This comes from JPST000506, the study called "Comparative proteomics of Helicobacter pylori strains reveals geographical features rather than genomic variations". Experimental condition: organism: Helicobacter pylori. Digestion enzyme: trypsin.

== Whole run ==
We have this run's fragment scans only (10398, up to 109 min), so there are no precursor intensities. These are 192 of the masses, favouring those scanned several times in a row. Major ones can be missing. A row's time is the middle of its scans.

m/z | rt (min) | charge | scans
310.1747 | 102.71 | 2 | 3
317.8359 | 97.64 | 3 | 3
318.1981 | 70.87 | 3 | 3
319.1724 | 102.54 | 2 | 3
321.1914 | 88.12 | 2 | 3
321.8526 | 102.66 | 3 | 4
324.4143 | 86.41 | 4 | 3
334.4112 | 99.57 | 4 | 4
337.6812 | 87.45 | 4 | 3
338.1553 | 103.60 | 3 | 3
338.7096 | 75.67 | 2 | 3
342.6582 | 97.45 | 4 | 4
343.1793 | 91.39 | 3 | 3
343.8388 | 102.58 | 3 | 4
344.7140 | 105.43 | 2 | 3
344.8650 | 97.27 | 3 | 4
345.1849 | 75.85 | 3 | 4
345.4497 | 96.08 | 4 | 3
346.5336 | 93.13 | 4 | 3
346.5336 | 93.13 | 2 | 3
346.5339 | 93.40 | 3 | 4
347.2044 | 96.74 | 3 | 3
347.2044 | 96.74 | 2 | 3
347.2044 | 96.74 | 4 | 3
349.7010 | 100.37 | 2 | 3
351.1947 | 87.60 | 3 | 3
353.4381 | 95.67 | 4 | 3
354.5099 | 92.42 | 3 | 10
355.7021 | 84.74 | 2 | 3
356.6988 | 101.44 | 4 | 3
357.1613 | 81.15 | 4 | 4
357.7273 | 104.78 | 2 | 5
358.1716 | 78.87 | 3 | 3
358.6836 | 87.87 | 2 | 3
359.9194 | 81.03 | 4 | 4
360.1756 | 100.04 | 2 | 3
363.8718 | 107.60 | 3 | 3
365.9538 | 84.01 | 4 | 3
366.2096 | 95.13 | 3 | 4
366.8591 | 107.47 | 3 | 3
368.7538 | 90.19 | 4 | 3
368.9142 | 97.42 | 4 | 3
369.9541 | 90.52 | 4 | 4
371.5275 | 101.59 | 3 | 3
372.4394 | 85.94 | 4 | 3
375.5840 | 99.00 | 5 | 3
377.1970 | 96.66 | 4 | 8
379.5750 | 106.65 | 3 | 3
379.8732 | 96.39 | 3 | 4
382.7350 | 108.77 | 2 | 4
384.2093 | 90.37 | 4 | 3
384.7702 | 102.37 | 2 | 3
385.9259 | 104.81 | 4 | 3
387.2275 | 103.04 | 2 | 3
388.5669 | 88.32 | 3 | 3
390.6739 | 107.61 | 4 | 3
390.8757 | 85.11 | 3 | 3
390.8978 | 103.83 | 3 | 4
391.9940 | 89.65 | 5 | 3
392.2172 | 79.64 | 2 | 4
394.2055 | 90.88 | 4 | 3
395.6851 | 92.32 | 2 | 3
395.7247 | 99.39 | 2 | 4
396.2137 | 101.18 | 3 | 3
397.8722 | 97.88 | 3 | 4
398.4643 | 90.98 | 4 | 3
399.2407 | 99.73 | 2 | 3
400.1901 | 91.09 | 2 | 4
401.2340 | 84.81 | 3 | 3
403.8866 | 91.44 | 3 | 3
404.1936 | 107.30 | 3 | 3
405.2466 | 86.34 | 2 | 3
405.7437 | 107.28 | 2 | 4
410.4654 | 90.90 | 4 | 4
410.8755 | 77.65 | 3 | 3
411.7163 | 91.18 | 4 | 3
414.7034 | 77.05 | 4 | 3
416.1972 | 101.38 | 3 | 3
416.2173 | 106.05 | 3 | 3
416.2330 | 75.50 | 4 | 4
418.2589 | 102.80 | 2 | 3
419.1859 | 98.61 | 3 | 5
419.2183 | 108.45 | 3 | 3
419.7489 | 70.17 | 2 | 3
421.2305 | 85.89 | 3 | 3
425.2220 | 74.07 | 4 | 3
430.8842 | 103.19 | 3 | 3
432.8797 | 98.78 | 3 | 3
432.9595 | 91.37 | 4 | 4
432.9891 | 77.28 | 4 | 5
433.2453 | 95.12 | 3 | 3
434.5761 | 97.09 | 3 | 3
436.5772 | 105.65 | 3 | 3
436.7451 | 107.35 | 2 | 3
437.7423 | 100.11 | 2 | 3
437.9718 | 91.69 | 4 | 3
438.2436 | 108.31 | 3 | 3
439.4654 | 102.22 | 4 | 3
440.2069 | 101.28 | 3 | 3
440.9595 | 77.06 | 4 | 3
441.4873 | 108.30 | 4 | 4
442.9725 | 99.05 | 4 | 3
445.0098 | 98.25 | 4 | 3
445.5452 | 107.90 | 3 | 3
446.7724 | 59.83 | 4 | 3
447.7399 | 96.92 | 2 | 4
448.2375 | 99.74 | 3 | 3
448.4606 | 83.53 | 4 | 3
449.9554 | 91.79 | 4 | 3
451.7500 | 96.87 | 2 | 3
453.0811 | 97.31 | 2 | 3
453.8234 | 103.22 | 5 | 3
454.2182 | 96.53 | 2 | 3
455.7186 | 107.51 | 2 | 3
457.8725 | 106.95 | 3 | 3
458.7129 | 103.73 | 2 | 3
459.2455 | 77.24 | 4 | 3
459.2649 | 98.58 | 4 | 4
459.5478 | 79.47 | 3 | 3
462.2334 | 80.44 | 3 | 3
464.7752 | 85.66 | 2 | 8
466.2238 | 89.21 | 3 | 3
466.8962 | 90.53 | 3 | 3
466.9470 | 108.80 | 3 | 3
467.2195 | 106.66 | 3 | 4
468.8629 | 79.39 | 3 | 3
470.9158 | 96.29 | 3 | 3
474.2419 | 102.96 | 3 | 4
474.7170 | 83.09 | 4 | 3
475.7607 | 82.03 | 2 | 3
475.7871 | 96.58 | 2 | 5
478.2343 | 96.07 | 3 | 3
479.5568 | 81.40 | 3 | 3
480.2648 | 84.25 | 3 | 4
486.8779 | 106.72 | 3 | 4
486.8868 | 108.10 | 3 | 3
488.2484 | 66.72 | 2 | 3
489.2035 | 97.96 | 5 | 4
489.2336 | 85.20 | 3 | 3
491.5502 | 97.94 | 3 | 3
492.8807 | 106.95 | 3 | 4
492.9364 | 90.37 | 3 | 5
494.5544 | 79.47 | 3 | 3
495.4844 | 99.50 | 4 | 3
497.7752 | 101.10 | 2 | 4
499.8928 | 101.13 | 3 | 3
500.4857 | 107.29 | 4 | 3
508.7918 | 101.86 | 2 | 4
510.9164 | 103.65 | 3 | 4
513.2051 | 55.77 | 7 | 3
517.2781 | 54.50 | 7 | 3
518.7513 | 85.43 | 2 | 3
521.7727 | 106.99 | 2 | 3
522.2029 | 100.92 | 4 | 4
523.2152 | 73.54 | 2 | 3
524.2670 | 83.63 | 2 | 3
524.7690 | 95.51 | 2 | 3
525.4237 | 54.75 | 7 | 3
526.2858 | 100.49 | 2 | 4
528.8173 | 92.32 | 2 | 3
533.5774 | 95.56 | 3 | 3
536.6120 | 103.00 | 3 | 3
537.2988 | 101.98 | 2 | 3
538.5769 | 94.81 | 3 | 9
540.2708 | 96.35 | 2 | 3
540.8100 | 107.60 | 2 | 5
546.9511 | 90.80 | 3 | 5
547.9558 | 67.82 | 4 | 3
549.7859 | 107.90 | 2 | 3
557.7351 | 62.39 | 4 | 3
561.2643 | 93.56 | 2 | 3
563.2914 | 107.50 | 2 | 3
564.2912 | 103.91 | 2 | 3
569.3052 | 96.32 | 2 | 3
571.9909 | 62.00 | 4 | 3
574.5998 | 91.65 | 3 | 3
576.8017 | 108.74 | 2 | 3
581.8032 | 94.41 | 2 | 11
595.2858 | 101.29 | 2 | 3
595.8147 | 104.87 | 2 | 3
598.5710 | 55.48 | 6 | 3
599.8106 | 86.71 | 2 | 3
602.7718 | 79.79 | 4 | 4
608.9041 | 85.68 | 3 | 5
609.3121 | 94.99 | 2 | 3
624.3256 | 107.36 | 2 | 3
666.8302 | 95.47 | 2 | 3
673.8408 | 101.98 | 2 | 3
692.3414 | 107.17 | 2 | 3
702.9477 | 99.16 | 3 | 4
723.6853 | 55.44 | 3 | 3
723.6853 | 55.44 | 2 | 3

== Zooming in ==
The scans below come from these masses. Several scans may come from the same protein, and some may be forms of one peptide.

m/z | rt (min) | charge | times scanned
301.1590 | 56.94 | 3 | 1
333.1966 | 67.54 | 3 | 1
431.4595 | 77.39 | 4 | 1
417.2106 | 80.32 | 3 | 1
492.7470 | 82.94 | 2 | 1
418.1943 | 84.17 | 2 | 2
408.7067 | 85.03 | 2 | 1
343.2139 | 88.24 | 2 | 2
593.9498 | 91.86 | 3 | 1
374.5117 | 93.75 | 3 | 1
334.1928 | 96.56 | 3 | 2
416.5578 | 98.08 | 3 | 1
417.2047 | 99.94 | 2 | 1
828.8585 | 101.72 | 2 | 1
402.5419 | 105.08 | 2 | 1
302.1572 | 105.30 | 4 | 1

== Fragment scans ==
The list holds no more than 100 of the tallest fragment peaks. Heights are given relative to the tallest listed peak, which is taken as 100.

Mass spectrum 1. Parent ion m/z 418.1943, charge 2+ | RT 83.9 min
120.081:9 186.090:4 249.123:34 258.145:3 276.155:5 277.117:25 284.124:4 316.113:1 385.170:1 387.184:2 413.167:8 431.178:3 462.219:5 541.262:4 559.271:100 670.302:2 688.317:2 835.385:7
Peptide call: FEPGEEK
P(correct): 99%
Alternative assignments: -
Identified fragments: 120.081 is imm F, 249.123 is a2+, 258.145 is y2-H2O+, 276.155 is y2+, 277.117 is b2+, 284.124 is int EPG, 316.113 is int GEE, 387.184 is y3-H2O+, 413.167 is int EPGE, 462.219 is y4+, 541.262 is y5-H2O+, 559.271 is y5+, 670.302 is y6-H2O+, 688.317 is y6+, 835.385 is precursor+

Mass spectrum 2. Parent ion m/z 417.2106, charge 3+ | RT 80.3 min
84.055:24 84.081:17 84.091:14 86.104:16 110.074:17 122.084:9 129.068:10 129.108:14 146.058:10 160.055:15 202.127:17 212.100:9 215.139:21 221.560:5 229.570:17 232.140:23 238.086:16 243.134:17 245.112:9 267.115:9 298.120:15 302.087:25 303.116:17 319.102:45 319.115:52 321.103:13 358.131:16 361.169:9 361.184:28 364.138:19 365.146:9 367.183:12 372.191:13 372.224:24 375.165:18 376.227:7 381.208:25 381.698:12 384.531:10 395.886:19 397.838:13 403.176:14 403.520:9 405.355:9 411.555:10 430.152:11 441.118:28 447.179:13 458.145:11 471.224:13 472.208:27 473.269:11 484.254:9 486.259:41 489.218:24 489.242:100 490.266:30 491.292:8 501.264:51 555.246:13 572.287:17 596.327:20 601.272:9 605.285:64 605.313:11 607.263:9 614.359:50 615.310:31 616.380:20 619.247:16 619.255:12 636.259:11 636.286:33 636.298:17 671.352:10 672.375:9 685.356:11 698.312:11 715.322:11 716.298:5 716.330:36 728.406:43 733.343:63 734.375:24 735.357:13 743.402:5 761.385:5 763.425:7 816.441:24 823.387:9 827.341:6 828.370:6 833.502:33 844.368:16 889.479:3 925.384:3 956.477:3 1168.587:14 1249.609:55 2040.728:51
Peptide call: KTAAELM[+15.9949]QEGR
P(correct): 99%
Alternative assignments: -
Identified fragments: 84.081 is imm K-NH3, 232.140 is y2+, 361.184 is y3+, 372.191 is b7-H2O++, 372.224 is b4+, 381.208 is b7++, 395.886 is precursor-CH4SO+++, 471.224 is y4-H2O+, 472.208 is y4-NH3+, 473.269 is a5+, 484.254 is b5-NH3+, 489.242 is y4+, 501.264 is b5+, 572.287 is y5-CH4SO+, 596.327 is b6-H2O+, 614.359 is b6+, 619.247 is y5-NH3+, 636.286 is y5+, 685.356 is y6-CH4SO+, 743.402 is b7-H2O+, 761.385 is b7+, 889.479 is b8+, 956.477 is y9-CH4SO+, 1249.609 is precursor+

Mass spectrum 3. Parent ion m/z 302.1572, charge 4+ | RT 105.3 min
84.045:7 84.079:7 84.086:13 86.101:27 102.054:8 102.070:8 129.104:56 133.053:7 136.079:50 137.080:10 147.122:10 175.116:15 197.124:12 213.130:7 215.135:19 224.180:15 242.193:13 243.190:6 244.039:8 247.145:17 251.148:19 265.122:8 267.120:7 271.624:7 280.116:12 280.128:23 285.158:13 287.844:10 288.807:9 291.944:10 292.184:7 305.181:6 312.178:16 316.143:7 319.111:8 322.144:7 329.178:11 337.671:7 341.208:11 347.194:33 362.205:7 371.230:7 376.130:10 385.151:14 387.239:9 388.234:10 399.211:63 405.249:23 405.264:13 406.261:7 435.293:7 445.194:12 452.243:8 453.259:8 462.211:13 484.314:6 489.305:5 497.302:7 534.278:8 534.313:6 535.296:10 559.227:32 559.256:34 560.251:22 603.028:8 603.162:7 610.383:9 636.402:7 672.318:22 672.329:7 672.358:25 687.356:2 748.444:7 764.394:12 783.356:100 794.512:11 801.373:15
Peptide call: KIYEIC[+57.0215]SHR
P(correct): 99%
Alternative assignments: -
Identified fragments: 84.045 is imm E-H2O, 84.079 is imm K-NH3, 102.054 is imm E, 175.116 is y1+, 224.180 is b2-H2O+, 242.193 is b2+, 280.128 is y4++, 312.178 is y2+, 322.144 is y7+++, 387.239 is b3-H2O+, 388.234 is b3-NH3+, 399.211 is y3+, 405.249 is b3+, 534.278 is b4+, 559.227 is y4+, 672.329 is y5+, 783.356 is y6-H2O+, 801.373 is y6+

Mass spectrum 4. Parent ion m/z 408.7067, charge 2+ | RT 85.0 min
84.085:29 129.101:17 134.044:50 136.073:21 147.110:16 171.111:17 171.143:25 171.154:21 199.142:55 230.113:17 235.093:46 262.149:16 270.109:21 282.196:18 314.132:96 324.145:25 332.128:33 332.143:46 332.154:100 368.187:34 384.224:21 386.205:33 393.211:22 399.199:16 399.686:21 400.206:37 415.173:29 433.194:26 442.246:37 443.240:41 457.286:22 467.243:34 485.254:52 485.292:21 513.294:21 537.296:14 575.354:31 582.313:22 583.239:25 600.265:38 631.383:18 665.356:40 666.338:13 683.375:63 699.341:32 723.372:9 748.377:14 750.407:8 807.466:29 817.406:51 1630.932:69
Peptide call: VVGQTPTD
P(correct): 99%
Alternative assignments: -
Identified fragments: 134.044 is y1+, 171.154 is a2+, 199.142 is b2+, 230.113 is int QT, 235.093 is y2+, 314.132 is y3-H2O+, 332.143 is y3+, 384.224 is b4+, 386.205 is int VGQT, 400.206 is precursor-NH3++, 415.173 is y4-H2O+, 433.194 is y4+, 582.313 is b6+, 600.265 is y6-H2O+, 665.356 is b7-H2O+, 666.338 is b7-NH3+, 683.375 is b7+, 699.341 is y7-H2O+

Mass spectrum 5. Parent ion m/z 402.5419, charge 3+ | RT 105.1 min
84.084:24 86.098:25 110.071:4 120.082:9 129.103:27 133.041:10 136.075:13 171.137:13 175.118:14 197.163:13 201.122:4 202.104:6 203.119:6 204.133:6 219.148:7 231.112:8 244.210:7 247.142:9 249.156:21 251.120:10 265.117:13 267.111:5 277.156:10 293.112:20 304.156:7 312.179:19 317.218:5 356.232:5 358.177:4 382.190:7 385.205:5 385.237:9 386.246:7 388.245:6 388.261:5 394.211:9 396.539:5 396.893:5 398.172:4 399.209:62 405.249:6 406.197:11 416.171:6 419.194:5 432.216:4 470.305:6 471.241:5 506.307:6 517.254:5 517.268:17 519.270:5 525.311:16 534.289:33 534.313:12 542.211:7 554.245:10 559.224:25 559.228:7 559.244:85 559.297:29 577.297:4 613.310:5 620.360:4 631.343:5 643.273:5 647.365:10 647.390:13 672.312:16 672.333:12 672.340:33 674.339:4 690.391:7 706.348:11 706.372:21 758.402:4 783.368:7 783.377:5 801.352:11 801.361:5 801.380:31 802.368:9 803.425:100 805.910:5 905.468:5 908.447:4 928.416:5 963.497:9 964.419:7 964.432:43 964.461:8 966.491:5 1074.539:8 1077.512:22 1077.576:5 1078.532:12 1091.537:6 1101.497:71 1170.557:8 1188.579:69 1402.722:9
The same neutral mass as scan 3, at another charge and at about the same time. Recurring here: that scan's b3+, b4+, y1+, y2+, y3+, y5+ and y6+.
Peptide call: KIYEIC[+57.0215]SHR
P(correct): 99%
Alternative assignments: -
Identified fragments: 86.098 is imm L/I, 110.071 is imm H, 133.041 is imm C(cam), 136.075 is imm Y, 175.118 is y1+, 312.179 is y2+, 382.190 is y3-NH3+, 396.539 is precursor-H2O+++, 399.209 is y3+, 405.249 is b3+, 406.197 is int IYE, 517.268 is b4-NH3+, 534.289 is b4+, 542.211 is y4-NH3+, 559.244 is y4+, 647.365 is b5+, 672.333 is y5+, 783.368 is y6-H2O+, 801.361 is y6+, 964.432 is y7+, 1077.512 is y8+, 1078.532 is y8+ isotope

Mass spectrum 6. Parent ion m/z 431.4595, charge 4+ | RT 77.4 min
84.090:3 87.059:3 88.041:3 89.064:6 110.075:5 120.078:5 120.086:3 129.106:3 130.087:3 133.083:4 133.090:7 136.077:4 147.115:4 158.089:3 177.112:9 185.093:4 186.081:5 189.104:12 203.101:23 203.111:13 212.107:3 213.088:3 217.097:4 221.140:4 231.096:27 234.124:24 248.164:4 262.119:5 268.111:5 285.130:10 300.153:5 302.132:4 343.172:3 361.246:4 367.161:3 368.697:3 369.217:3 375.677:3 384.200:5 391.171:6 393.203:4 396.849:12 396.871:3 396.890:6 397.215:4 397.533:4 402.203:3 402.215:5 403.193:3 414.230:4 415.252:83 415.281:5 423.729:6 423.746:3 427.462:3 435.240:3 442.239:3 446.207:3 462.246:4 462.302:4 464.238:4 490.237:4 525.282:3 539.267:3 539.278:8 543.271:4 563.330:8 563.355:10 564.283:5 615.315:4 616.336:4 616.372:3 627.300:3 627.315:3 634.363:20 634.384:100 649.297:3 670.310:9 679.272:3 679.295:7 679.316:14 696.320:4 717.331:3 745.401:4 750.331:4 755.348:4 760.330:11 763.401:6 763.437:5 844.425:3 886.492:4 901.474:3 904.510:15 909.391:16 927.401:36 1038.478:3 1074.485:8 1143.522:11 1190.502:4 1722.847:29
Peptide call: ERGFHGAKSDDNYVK
P(correct): 90%
Alternative assignments: -
Identified fragments: 88.041 is imm D, 130.087 is y1-NH3+, 136.077 is imm Y, 147.115 is y1+, 343.172 is b3+, 442.239 is b8++, 462.246 is a4+, 490.237 is b4+, 543.271 is b10++, 627.300 is b5+, 649.297 is b12-NH3++, 755.348 is b7+

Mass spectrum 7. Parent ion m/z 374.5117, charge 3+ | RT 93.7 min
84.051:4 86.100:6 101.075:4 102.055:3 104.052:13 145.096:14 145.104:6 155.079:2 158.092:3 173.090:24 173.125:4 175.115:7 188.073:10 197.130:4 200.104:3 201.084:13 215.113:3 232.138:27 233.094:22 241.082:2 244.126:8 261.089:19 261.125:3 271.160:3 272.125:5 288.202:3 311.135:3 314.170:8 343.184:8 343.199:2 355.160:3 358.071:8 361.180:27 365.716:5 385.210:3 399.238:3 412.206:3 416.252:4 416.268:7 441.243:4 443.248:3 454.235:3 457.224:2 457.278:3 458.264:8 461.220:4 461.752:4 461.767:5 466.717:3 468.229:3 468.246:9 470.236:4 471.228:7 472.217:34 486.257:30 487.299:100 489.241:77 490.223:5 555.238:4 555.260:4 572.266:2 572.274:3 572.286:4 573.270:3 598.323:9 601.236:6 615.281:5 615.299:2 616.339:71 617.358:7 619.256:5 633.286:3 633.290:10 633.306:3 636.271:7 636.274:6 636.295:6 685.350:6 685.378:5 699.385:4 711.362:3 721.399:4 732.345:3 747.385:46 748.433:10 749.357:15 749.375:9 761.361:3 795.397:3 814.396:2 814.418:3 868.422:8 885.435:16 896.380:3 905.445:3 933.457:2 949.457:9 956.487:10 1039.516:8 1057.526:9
Against scan 2, the neutral mass is about 128.10 Da lighter. The peaks in common include that scan's y2+, y3+, y4+ and y5+. Shifted by that mass: that scan's b4+ to 244.126 (b3+ here), b6+ to 486.257 (b5+ here), b7+ to 633.290 (b6+ here).
Peptide call: TAAELM[+15.9949]QEGR
P(correct): 99%
Alternative assignments: -
Identified fragments: 102.055 is imm E, 104.052 is imm M, 145.096 is a2+, 155.079 is b2-H2O+, 158.092 is y1-NH3+, 173.090 is b2+, 175.115 is y1+, 215.113 is y2-NH3+, 232.138 is y2+, 244.126 is b3+, 272.125 is int AAE, 314.170 is int AEL, 355.160 is b4-H2O+, 361.180 is y3+, 385.210 is int AAEL, 458.264 is a5+, 466.717 is y8-NH3++, 468.246 is b5-H2O+, 471.228 is y4-H2O+, 472.217 is y4-NH3+, 486.257 is b5+, 489.241 is y4+, 572.274 is y5-CH4SO+, 615.281 is b6-H2O+, 619.256 is y5-NH3+, 633.290 is b6+, 636.274 is y5+, 685.350 is y6-CH4SO+, 732.345 is y6-NH3+, 749.357 is y6+, 761.361 is b7+, 814.396 is y7-CH4SO+, 885.435 is y8-CH4SO+, 949.457 is y8+, 956.487 is y9-CH4SO+

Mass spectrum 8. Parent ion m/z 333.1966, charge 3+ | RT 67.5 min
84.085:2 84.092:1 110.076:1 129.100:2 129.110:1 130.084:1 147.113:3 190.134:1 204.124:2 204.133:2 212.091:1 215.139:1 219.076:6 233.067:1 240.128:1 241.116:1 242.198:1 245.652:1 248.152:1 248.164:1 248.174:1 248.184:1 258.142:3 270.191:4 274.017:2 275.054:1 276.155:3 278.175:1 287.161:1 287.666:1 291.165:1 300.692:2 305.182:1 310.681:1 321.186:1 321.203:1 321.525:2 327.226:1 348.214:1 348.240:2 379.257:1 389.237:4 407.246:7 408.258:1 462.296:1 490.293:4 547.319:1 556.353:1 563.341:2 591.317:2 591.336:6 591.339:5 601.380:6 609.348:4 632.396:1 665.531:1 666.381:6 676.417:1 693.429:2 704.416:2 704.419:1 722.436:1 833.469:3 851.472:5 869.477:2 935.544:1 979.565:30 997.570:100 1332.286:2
Peptide call: RLHTTIEK
P(correct): 99%
Alternative assignments: -
Identified fragments: 129.100 is y1-H2O+, 129.110 is a1+, 130.084 is y1-NH3+, 147.113 is y1+, 204.133 is b3++, 242.198 is a2+, 245.652 is y4++, 258.142 is y2-H2O+, 270.191 is b2+, 276.155 is y2+, 287.161 is y5-H2O++, 287.666 is y5-NH3++, 305.182 is b5++, 379.257 is a3+, 389.237 is y3+, 407.246 is b3+, 490.293 is y4+, 591.336 is y5+, 609.348 is b5+, 704.419 is b6-H2O+, 722.436 is b6+, 833.469 is b7-H2O+, 851.472 is b7+, 997.570 is precursor+

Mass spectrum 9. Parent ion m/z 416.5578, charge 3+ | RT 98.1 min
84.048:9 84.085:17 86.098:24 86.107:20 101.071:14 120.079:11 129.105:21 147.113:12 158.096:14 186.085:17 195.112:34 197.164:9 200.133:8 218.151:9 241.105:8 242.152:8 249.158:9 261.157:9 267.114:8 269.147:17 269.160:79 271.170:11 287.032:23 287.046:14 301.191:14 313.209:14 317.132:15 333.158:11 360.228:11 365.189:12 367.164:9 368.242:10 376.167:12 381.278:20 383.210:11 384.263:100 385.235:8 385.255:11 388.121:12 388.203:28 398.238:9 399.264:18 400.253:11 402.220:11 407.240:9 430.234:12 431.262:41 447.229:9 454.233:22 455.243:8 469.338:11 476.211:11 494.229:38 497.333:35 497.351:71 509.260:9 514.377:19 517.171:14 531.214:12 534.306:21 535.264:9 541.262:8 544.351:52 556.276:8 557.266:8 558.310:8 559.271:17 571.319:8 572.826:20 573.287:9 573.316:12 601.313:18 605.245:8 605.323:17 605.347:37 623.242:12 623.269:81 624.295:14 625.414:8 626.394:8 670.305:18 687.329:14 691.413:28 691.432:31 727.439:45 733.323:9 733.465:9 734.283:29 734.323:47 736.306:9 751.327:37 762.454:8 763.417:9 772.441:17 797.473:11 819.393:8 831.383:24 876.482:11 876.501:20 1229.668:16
Peptide call: KAALIQEEM[+15.9949]AK
P(correct): 99%
Alternative assignments: -
Identified fragments: 86.098 is imm L/I, 101.071 is imm Q, 129.105 is y1-H2O+, 147.113 is y1+, 200.133 is b2+, 218.151 is y2+, 271.170 is b3+, 301.191 is y3-CH4SO+, 313.209 is b6++, 365.189 is y3+, 367.164 is y6-H2O++, 376.167 is y6++, 384.263 is b4+, 430.234 is y4-CH4SO+, 476.211 is y4-H2O+, 494.229 is y4+, 497.351 is b5+, 559.271 is y5-CH4SO+, 605.245 is y5-H2O+, 623.269 is y5+, 625.414 is b6+, 687.329 is y6-CH4SO+, 733.323 is y6-H2O+, 734.283 is y6-NH3+, 751.327 is y6+

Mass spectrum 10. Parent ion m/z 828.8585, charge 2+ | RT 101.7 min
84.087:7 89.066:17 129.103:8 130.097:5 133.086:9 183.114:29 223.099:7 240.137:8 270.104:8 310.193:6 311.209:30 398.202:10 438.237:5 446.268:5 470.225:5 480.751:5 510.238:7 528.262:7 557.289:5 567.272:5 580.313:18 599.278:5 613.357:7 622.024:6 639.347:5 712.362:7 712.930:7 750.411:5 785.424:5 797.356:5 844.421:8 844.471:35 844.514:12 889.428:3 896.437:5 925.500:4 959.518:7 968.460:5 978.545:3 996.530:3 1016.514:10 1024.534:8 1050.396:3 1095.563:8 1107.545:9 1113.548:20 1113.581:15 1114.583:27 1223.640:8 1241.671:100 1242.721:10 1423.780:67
Peptide call: no confident match

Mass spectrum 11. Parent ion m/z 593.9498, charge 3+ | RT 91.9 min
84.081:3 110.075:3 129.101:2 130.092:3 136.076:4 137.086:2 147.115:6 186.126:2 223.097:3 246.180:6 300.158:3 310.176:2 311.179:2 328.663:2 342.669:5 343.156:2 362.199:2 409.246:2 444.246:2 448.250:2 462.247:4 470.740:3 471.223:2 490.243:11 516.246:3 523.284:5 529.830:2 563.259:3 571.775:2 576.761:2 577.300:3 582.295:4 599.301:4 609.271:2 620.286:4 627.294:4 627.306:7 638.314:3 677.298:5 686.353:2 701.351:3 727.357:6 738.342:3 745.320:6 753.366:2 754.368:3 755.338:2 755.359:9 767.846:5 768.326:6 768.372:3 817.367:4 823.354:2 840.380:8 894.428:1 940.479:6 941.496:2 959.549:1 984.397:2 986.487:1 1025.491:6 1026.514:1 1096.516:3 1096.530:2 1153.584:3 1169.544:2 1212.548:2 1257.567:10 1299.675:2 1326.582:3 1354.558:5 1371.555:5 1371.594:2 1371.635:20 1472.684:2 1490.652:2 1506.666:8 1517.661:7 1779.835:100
Relative to scan 6, this peptide measures about 57.02 Da heavier. Recurring here: scan 6's b4+, b5+, b7+ and y1+. Moved by the same mass, divided by the ion's charge: scan 6's b8++ to 470.740, b10++ to 571.775.
Peptide call: ERGFHGAK[+57.0215]SDDNYVK
P(correct): 90%
Alternative assignments: -
Identified fragments: 84.081 is imm K-NH3, 129.101 is y1-H2O+, 136.076 is imm Y, 147.115 is y1+, 246.180 is y2+, 342.669 is b6++, 409.246 is y3+, 462.247 is a4+, 470.740 is b8++, 490.243 is b4+, 523.284 is y4+, 563.259 is b10-NH3++, 571.775 is b10++, 577.300 is y10++, 599.301 is a5+, 609.271 is b5-H2O+, 620.286 is y5-H2O+, 627.294 is b5+, 638.314 is y5+, 677.298 is b12-H2O++, 727.357 is a7+, 738.342 is b7-NH3+, 753.366 is y6+, 755.359 is b7+, 767.846 is b13++, 817.367 is b14++, 823.354 is y7-NH3+, 840.380 is y7+, 940.479 is b8+, 941.496 is b8+ isotope, 1025.491 is y8+, 1096.530 is y9+, 1153.584 is y10+, 1257.567 is b11+, 1354.558 is b12-NH3+, 1371.594 is b12+, 1517.661 is b13-NH3+, 1779.835 is precursor+

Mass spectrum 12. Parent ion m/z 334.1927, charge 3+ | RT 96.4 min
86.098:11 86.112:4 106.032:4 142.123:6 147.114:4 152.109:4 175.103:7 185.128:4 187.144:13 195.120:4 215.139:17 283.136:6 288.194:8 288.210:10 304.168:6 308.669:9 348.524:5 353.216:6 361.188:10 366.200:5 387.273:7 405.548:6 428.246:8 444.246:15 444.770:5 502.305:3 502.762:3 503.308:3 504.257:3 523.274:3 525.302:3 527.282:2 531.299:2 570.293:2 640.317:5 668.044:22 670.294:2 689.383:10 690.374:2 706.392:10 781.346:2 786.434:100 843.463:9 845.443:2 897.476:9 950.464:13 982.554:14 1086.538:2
Peptide call: LTPK[+57.0215]ELDK
P(correct): 60%
Alternative assignments: LTPKE[+57.0215]LDK (5%); LTPKELD[+57.0215]K (5%)
Positional isomers that this scan does not fully resolve.
Identified fragments (first sequence): 86.098 is imm L/I, 147.114 is y1+, 187.144 is a2+, 215.139 is b2+, 428.246 is int K[+57.0215]EL, 444.246 is y7++, 525.302 is int PK[+57.0215]EL, 689.383 is y5+, 690.374 is y5+ isotope, 786.434 is y6+

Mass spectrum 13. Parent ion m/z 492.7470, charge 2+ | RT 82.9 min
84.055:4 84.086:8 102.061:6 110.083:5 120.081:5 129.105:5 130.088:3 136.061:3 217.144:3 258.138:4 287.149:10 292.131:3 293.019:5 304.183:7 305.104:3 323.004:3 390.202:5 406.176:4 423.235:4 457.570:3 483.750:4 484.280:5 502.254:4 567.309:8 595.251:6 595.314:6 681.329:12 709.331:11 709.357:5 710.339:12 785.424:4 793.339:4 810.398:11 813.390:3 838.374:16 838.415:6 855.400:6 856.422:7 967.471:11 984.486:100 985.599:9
Peptide call: FRYQNEK
P(correct): 95%
Alternative assignments: -
Identified fragments: 120.081 is imm F, 129.105 is y1-H2O+, 130.088 is y1-NH3+, 258.138 is y2-H2O+, 287.149 is b2-NH3+, 304.183 is b2+, 390.202 is y3+, 406.176 is int YQN, 483.750 is precursor-H2O++, 567.309 is a4+, 595.314 is b4+, 681.329 is y5+, 709.331 is b5+, 810.398 is a6+, 838.374 is b6+, 984.486 is precursor+

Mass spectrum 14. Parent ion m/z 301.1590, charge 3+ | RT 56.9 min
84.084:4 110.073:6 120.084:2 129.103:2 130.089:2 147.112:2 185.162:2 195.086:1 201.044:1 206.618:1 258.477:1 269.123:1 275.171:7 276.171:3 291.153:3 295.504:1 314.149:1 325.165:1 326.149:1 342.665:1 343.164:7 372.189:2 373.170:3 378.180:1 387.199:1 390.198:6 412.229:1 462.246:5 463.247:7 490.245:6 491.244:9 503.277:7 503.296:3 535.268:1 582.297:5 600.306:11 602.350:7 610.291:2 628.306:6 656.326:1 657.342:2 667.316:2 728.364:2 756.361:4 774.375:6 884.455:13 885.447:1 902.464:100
Compared with scan 6, the neutral mass is about 821.35 Da lighter. Recurring here: scan 6's b3+, b4+ and y1+.
Peptide call: ERGFHGAK
P(correct): 99%
Alternative assignments: -
Identified fragments: 110.073 is imm H, 120.084 is imm F, 129.103 is y1-H2O+, 130.089 is y1-NH3+, 147.112 is y1+, 206.618 is y4++, 269.123 is b2-NH3+, 275.171 is y3+, 314.149 is b5++, 325.165 is b3-H2O+, 326.149 is b3-NH3+, 342.665 is b6++, 343.164 is b3+, 378.180 is b7++, 412.229 is y4+, 462.246 is a4+, 490.245 is b4+

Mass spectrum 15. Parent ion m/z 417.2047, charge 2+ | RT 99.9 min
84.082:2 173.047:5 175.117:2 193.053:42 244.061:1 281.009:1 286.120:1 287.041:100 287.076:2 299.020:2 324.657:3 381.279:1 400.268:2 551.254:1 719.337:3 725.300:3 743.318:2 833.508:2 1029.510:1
Peptide call: none found

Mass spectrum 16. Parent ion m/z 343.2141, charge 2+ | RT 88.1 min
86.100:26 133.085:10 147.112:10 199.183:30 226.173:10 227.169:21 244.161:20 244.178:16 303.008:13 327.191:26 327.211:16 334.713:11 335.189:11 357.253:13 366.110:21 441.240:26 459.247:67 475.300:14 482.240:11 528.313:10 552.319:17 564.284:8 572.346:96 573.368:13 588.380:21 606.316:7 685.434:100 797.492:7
Peptide call: no peptide assigned

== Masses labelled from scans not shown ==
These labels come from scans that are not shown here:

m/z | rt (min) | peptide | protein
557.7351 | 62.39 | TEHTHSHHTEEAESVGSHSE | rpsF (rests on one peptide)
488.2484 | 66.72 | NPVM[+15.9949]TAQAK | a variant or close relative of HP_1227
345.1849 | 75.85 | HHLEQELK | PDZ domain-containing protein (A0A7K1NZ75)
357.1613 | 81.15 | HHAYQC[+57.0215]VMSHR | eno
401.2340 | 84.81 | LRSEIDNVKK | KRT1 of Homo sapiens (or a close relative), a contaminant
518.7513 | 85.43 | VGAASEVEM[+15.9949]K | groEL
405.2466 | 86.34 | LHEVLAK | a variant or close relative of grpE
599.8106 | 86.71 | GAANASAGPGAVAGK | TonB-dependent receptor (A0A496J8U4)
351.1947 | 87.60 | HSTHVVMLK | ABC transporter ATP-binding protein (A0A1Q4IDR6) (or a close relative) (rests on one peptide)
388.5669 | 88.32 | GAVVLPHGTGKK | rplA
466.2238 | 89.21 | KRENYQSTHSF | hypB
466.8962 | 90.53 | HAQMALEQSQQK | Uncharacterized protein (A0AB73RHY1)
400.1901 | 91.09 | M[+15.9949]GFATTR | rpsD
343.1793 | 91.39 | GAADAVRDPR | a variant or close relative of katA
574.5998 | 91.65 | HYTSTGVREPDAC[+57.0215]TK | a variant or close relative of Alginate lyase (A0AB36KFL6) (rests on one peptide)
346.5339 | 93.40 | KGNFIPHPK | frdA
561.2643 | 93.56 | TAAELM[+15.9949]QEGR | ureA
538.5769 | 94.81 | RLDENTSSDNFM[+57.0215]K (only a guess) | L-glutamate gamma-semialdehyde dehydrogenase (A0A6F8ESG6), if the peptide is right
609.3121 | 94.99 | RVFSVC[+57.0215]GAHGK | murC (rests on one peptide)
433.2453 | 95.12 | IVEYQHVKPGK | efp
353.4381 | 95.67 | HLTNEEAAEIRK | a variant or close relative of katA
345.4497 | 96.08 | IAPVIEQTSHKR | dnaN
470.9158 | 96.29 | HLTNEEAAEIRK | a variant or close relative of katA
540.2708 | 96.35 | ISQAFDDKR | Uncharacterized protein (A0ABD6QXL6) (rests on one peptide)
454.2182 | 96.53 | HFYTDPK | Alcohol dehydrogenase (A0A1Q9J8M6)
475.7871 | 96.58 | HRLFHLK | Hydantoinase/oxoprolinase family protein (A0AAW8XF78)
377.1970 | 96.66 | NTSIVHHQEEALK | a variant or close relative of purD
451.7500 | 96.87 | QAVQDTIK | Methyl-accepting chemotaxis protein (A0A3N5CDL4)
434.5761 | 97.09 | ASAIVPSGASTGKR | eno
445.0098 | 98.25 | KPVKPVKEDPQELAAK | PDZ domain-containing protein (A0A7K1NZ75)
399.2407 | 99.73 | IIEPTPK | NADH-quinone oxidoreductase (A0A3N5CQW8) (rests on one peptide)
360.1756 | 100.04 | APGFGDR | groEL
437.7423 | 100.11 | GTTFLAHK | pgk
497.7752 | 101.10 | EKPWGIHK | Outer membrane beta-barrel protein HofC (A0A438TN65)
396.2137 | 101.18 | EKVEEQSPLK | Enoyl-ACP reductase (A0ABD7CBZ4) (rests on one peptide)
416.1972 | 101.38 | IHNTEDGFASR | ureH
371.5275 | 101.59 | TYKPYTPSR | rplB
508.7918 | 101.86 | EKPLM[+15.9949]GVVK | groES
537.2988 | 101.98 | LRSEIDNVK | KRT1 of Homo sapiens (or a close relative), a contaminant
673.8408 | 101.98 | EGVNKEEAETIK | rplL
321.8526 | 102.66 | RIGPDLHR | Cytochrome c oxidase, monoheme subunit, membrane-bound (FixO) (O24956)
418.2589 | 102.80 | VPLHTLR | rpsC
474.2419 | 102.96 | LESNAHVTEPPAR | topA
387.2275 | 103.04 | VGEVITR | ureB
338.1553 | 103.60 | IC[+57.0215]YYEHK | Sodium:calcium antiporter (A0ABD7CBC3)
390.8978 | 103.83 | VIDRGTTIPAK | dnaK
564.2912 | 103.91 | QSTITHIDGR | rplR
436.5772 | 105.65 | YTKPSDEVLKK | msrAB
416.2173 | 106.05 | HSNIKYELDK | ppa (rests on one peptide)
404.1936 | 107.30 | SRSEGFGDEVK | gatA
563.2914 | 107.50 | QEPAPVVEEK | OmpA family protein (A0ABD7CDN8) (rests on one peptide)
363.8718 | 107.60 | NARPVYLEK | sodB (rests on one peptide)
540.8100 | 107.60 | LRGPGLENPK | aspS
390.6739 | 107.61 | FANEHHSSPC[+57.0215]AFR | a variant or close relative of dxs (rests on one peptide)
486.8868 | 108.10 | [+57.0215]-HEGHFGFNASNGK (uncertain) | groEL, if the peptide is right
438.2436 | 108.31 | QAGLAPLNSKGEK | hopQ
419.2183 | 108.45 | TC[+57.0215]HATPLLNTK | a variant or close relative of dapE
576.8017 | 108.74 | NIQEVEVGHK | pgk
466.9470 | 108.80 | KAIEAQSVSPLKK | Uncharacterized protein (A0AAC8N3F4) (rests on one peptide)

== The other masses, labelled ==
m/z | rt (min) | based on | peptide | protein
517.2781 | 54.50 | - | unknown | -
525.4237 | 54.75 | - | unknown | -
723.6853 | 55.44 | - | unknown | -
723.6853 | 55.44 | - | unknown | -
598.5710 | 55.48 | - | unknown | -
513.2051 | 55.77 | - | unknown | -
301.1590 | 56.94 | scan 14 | ERGFHGAK | ureA
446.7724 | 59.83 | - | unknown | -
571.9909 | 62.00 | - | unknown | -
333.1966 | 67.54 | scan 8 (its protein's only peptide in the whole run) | RLHTTIEK | hslU (rests on one peptide)
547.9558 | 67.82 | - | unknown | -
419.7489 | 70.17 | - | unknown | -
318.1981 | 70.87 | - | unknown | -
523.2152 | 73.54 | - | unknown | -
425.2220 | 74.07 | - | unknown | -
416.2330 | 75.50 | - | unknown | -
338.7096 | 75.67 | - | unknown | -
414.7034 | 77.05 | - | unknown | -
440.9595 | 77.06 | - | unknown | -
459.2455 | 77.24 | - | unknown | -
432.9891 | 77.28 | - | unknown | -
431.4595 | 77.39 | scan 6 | ERGFHGAKSDDNYVK | ureA
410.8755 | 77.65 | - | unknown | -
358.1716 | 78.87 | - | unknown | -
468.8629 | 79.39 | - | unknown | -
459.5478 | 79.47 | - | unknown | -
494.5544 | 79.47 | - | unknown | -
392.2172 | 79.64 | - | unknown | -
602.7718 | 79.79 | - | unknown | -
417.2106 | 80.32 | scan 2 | KTAAELM[+15.9949]QEGR | ureA
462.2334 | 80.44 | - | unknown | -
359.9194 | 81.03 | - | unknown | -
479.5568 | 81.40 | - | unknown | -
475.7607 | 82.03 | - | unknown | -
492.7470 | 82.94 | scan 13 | FRYQNEK | infC
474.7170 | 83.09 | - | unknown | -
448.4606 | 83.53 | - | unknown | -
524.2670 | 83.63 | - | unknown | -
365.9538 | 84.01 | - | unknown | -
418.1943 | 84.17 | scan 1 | FEPGEEK | ureA
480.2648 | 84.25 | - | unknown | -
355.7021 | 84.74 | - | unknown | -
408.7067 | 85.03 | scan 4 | VVGQTPTD | fldA
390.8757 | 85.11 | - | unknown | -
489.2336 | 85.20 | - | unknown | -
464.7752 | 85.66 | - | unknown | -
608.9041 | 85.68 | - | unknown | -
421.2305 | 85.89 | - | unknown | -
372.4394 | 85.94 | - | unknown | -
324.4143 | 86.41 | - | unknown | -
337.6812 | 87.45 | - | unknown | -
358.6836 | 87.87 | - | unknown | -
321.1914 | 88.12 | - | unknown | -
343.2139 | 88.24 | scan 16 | unknown | -
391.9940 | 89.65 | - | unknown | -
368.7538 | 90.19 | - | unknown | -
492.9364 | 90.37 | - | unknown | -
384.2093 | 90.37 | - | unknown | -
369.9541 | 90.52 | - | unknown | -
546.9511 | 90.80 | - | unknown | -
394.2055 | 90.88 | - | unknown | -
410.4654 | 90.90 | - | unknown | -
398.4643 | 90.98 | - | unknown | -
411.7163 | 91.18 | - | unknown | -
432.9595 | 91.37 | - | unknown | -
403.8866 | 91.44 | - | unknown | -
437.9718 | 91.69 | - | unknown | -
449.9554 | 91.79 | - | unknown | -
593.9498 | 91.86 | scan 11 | ERGFHGAK[+57.0215]SDDNYVK | ureA
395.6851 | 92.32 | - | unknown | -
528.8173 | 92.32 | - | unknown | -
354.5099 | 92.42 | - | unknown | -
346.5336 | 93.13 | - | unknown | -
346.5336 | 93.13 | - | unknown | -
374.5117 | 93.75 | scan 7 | TAAELM[+15.9949]QEGR | ureA
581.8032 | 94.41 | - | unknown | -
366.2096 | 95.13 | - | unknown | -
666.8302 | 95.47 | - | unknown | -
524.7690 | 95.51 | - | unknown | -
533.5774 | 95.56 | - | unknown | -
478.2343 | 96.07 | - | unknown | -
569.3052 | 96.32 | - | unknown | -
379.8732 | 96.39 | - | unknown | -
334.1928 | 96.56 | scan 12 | LTPK[+57.0215]ELDK (uncertain) | ureA, if the peptide is right
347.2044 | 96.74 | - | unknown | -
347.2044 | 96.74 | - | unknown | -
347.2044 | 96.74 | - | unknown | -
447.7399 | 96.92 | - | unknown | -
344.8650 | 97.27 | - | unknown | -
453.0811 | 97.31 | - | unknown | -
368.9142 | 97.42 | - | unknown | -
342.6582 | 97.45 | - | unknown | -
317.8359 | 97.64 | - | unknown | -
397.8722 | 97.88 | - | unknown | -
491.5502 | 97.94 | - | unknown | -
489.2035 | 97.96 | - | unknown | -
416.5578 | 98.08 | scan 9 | KAALIQEEM[+15.9949]AK | Disulfide isomerase (A0A2T6TDQ8)
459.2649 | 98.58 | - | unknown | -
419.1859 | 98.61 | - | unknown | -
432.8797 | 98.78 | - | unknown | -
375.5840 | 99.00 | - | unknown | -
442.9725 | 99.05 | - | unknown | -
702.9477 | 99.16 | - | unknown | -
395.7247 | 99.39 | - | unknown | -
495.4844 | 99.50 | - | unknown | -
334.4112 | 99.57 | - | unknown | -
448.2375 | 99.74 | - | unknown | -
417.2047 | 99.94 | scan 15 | unknown | -
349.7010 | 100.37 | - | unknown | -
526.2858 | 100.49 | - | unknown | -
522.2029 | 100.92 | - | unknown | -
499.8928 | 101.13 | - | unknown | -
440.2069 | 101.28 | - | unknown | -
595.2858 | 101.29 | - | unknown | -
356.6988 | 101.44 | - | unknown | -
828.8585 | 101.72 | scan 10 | unknown | -
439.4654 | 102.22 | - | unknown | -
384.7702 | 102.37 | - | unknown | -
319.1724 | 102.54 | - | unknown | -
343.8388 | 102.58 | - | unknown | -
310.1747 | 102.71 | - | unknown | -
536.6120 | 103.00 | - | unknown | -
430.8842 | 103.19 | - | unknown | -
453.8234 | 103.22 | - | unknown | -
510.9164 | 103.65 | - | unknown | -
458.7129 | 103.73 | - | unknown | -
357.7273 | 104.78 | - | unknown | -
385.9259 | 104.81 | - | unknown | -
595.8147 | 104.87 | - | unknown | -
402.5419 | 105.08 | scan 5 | KIYEIC[+57.0215]SHR | valS
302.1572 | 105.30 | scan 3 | KIYEIC[+57.0215]SHR | valS
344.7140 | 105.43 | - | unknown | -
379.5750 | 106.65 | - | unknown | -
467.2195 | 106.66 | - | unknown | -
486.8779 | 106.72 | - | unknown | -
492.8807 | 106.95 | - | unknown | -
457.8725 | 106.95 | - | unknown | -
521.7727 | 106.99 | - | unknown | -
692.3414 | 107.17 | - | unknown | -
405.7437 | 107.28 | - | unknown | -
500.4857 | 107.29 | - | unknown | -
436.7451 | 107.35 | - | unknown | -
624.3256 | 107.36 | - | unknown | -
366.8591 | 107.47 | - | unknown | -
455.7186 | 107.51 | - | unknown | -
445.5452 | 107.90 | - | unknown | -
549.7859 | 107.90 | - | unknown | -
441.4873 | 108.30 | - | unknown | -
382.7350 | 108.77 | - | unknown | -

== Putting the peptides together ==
- Scans 1, 2, 6, 7, 11 and 14: 5 peptides of Urease subunit alpha (ureA, P14916). These scans cover residues 52-62, 176-182 and 220-234 of its 238 residues. Scan 12 may belong here too.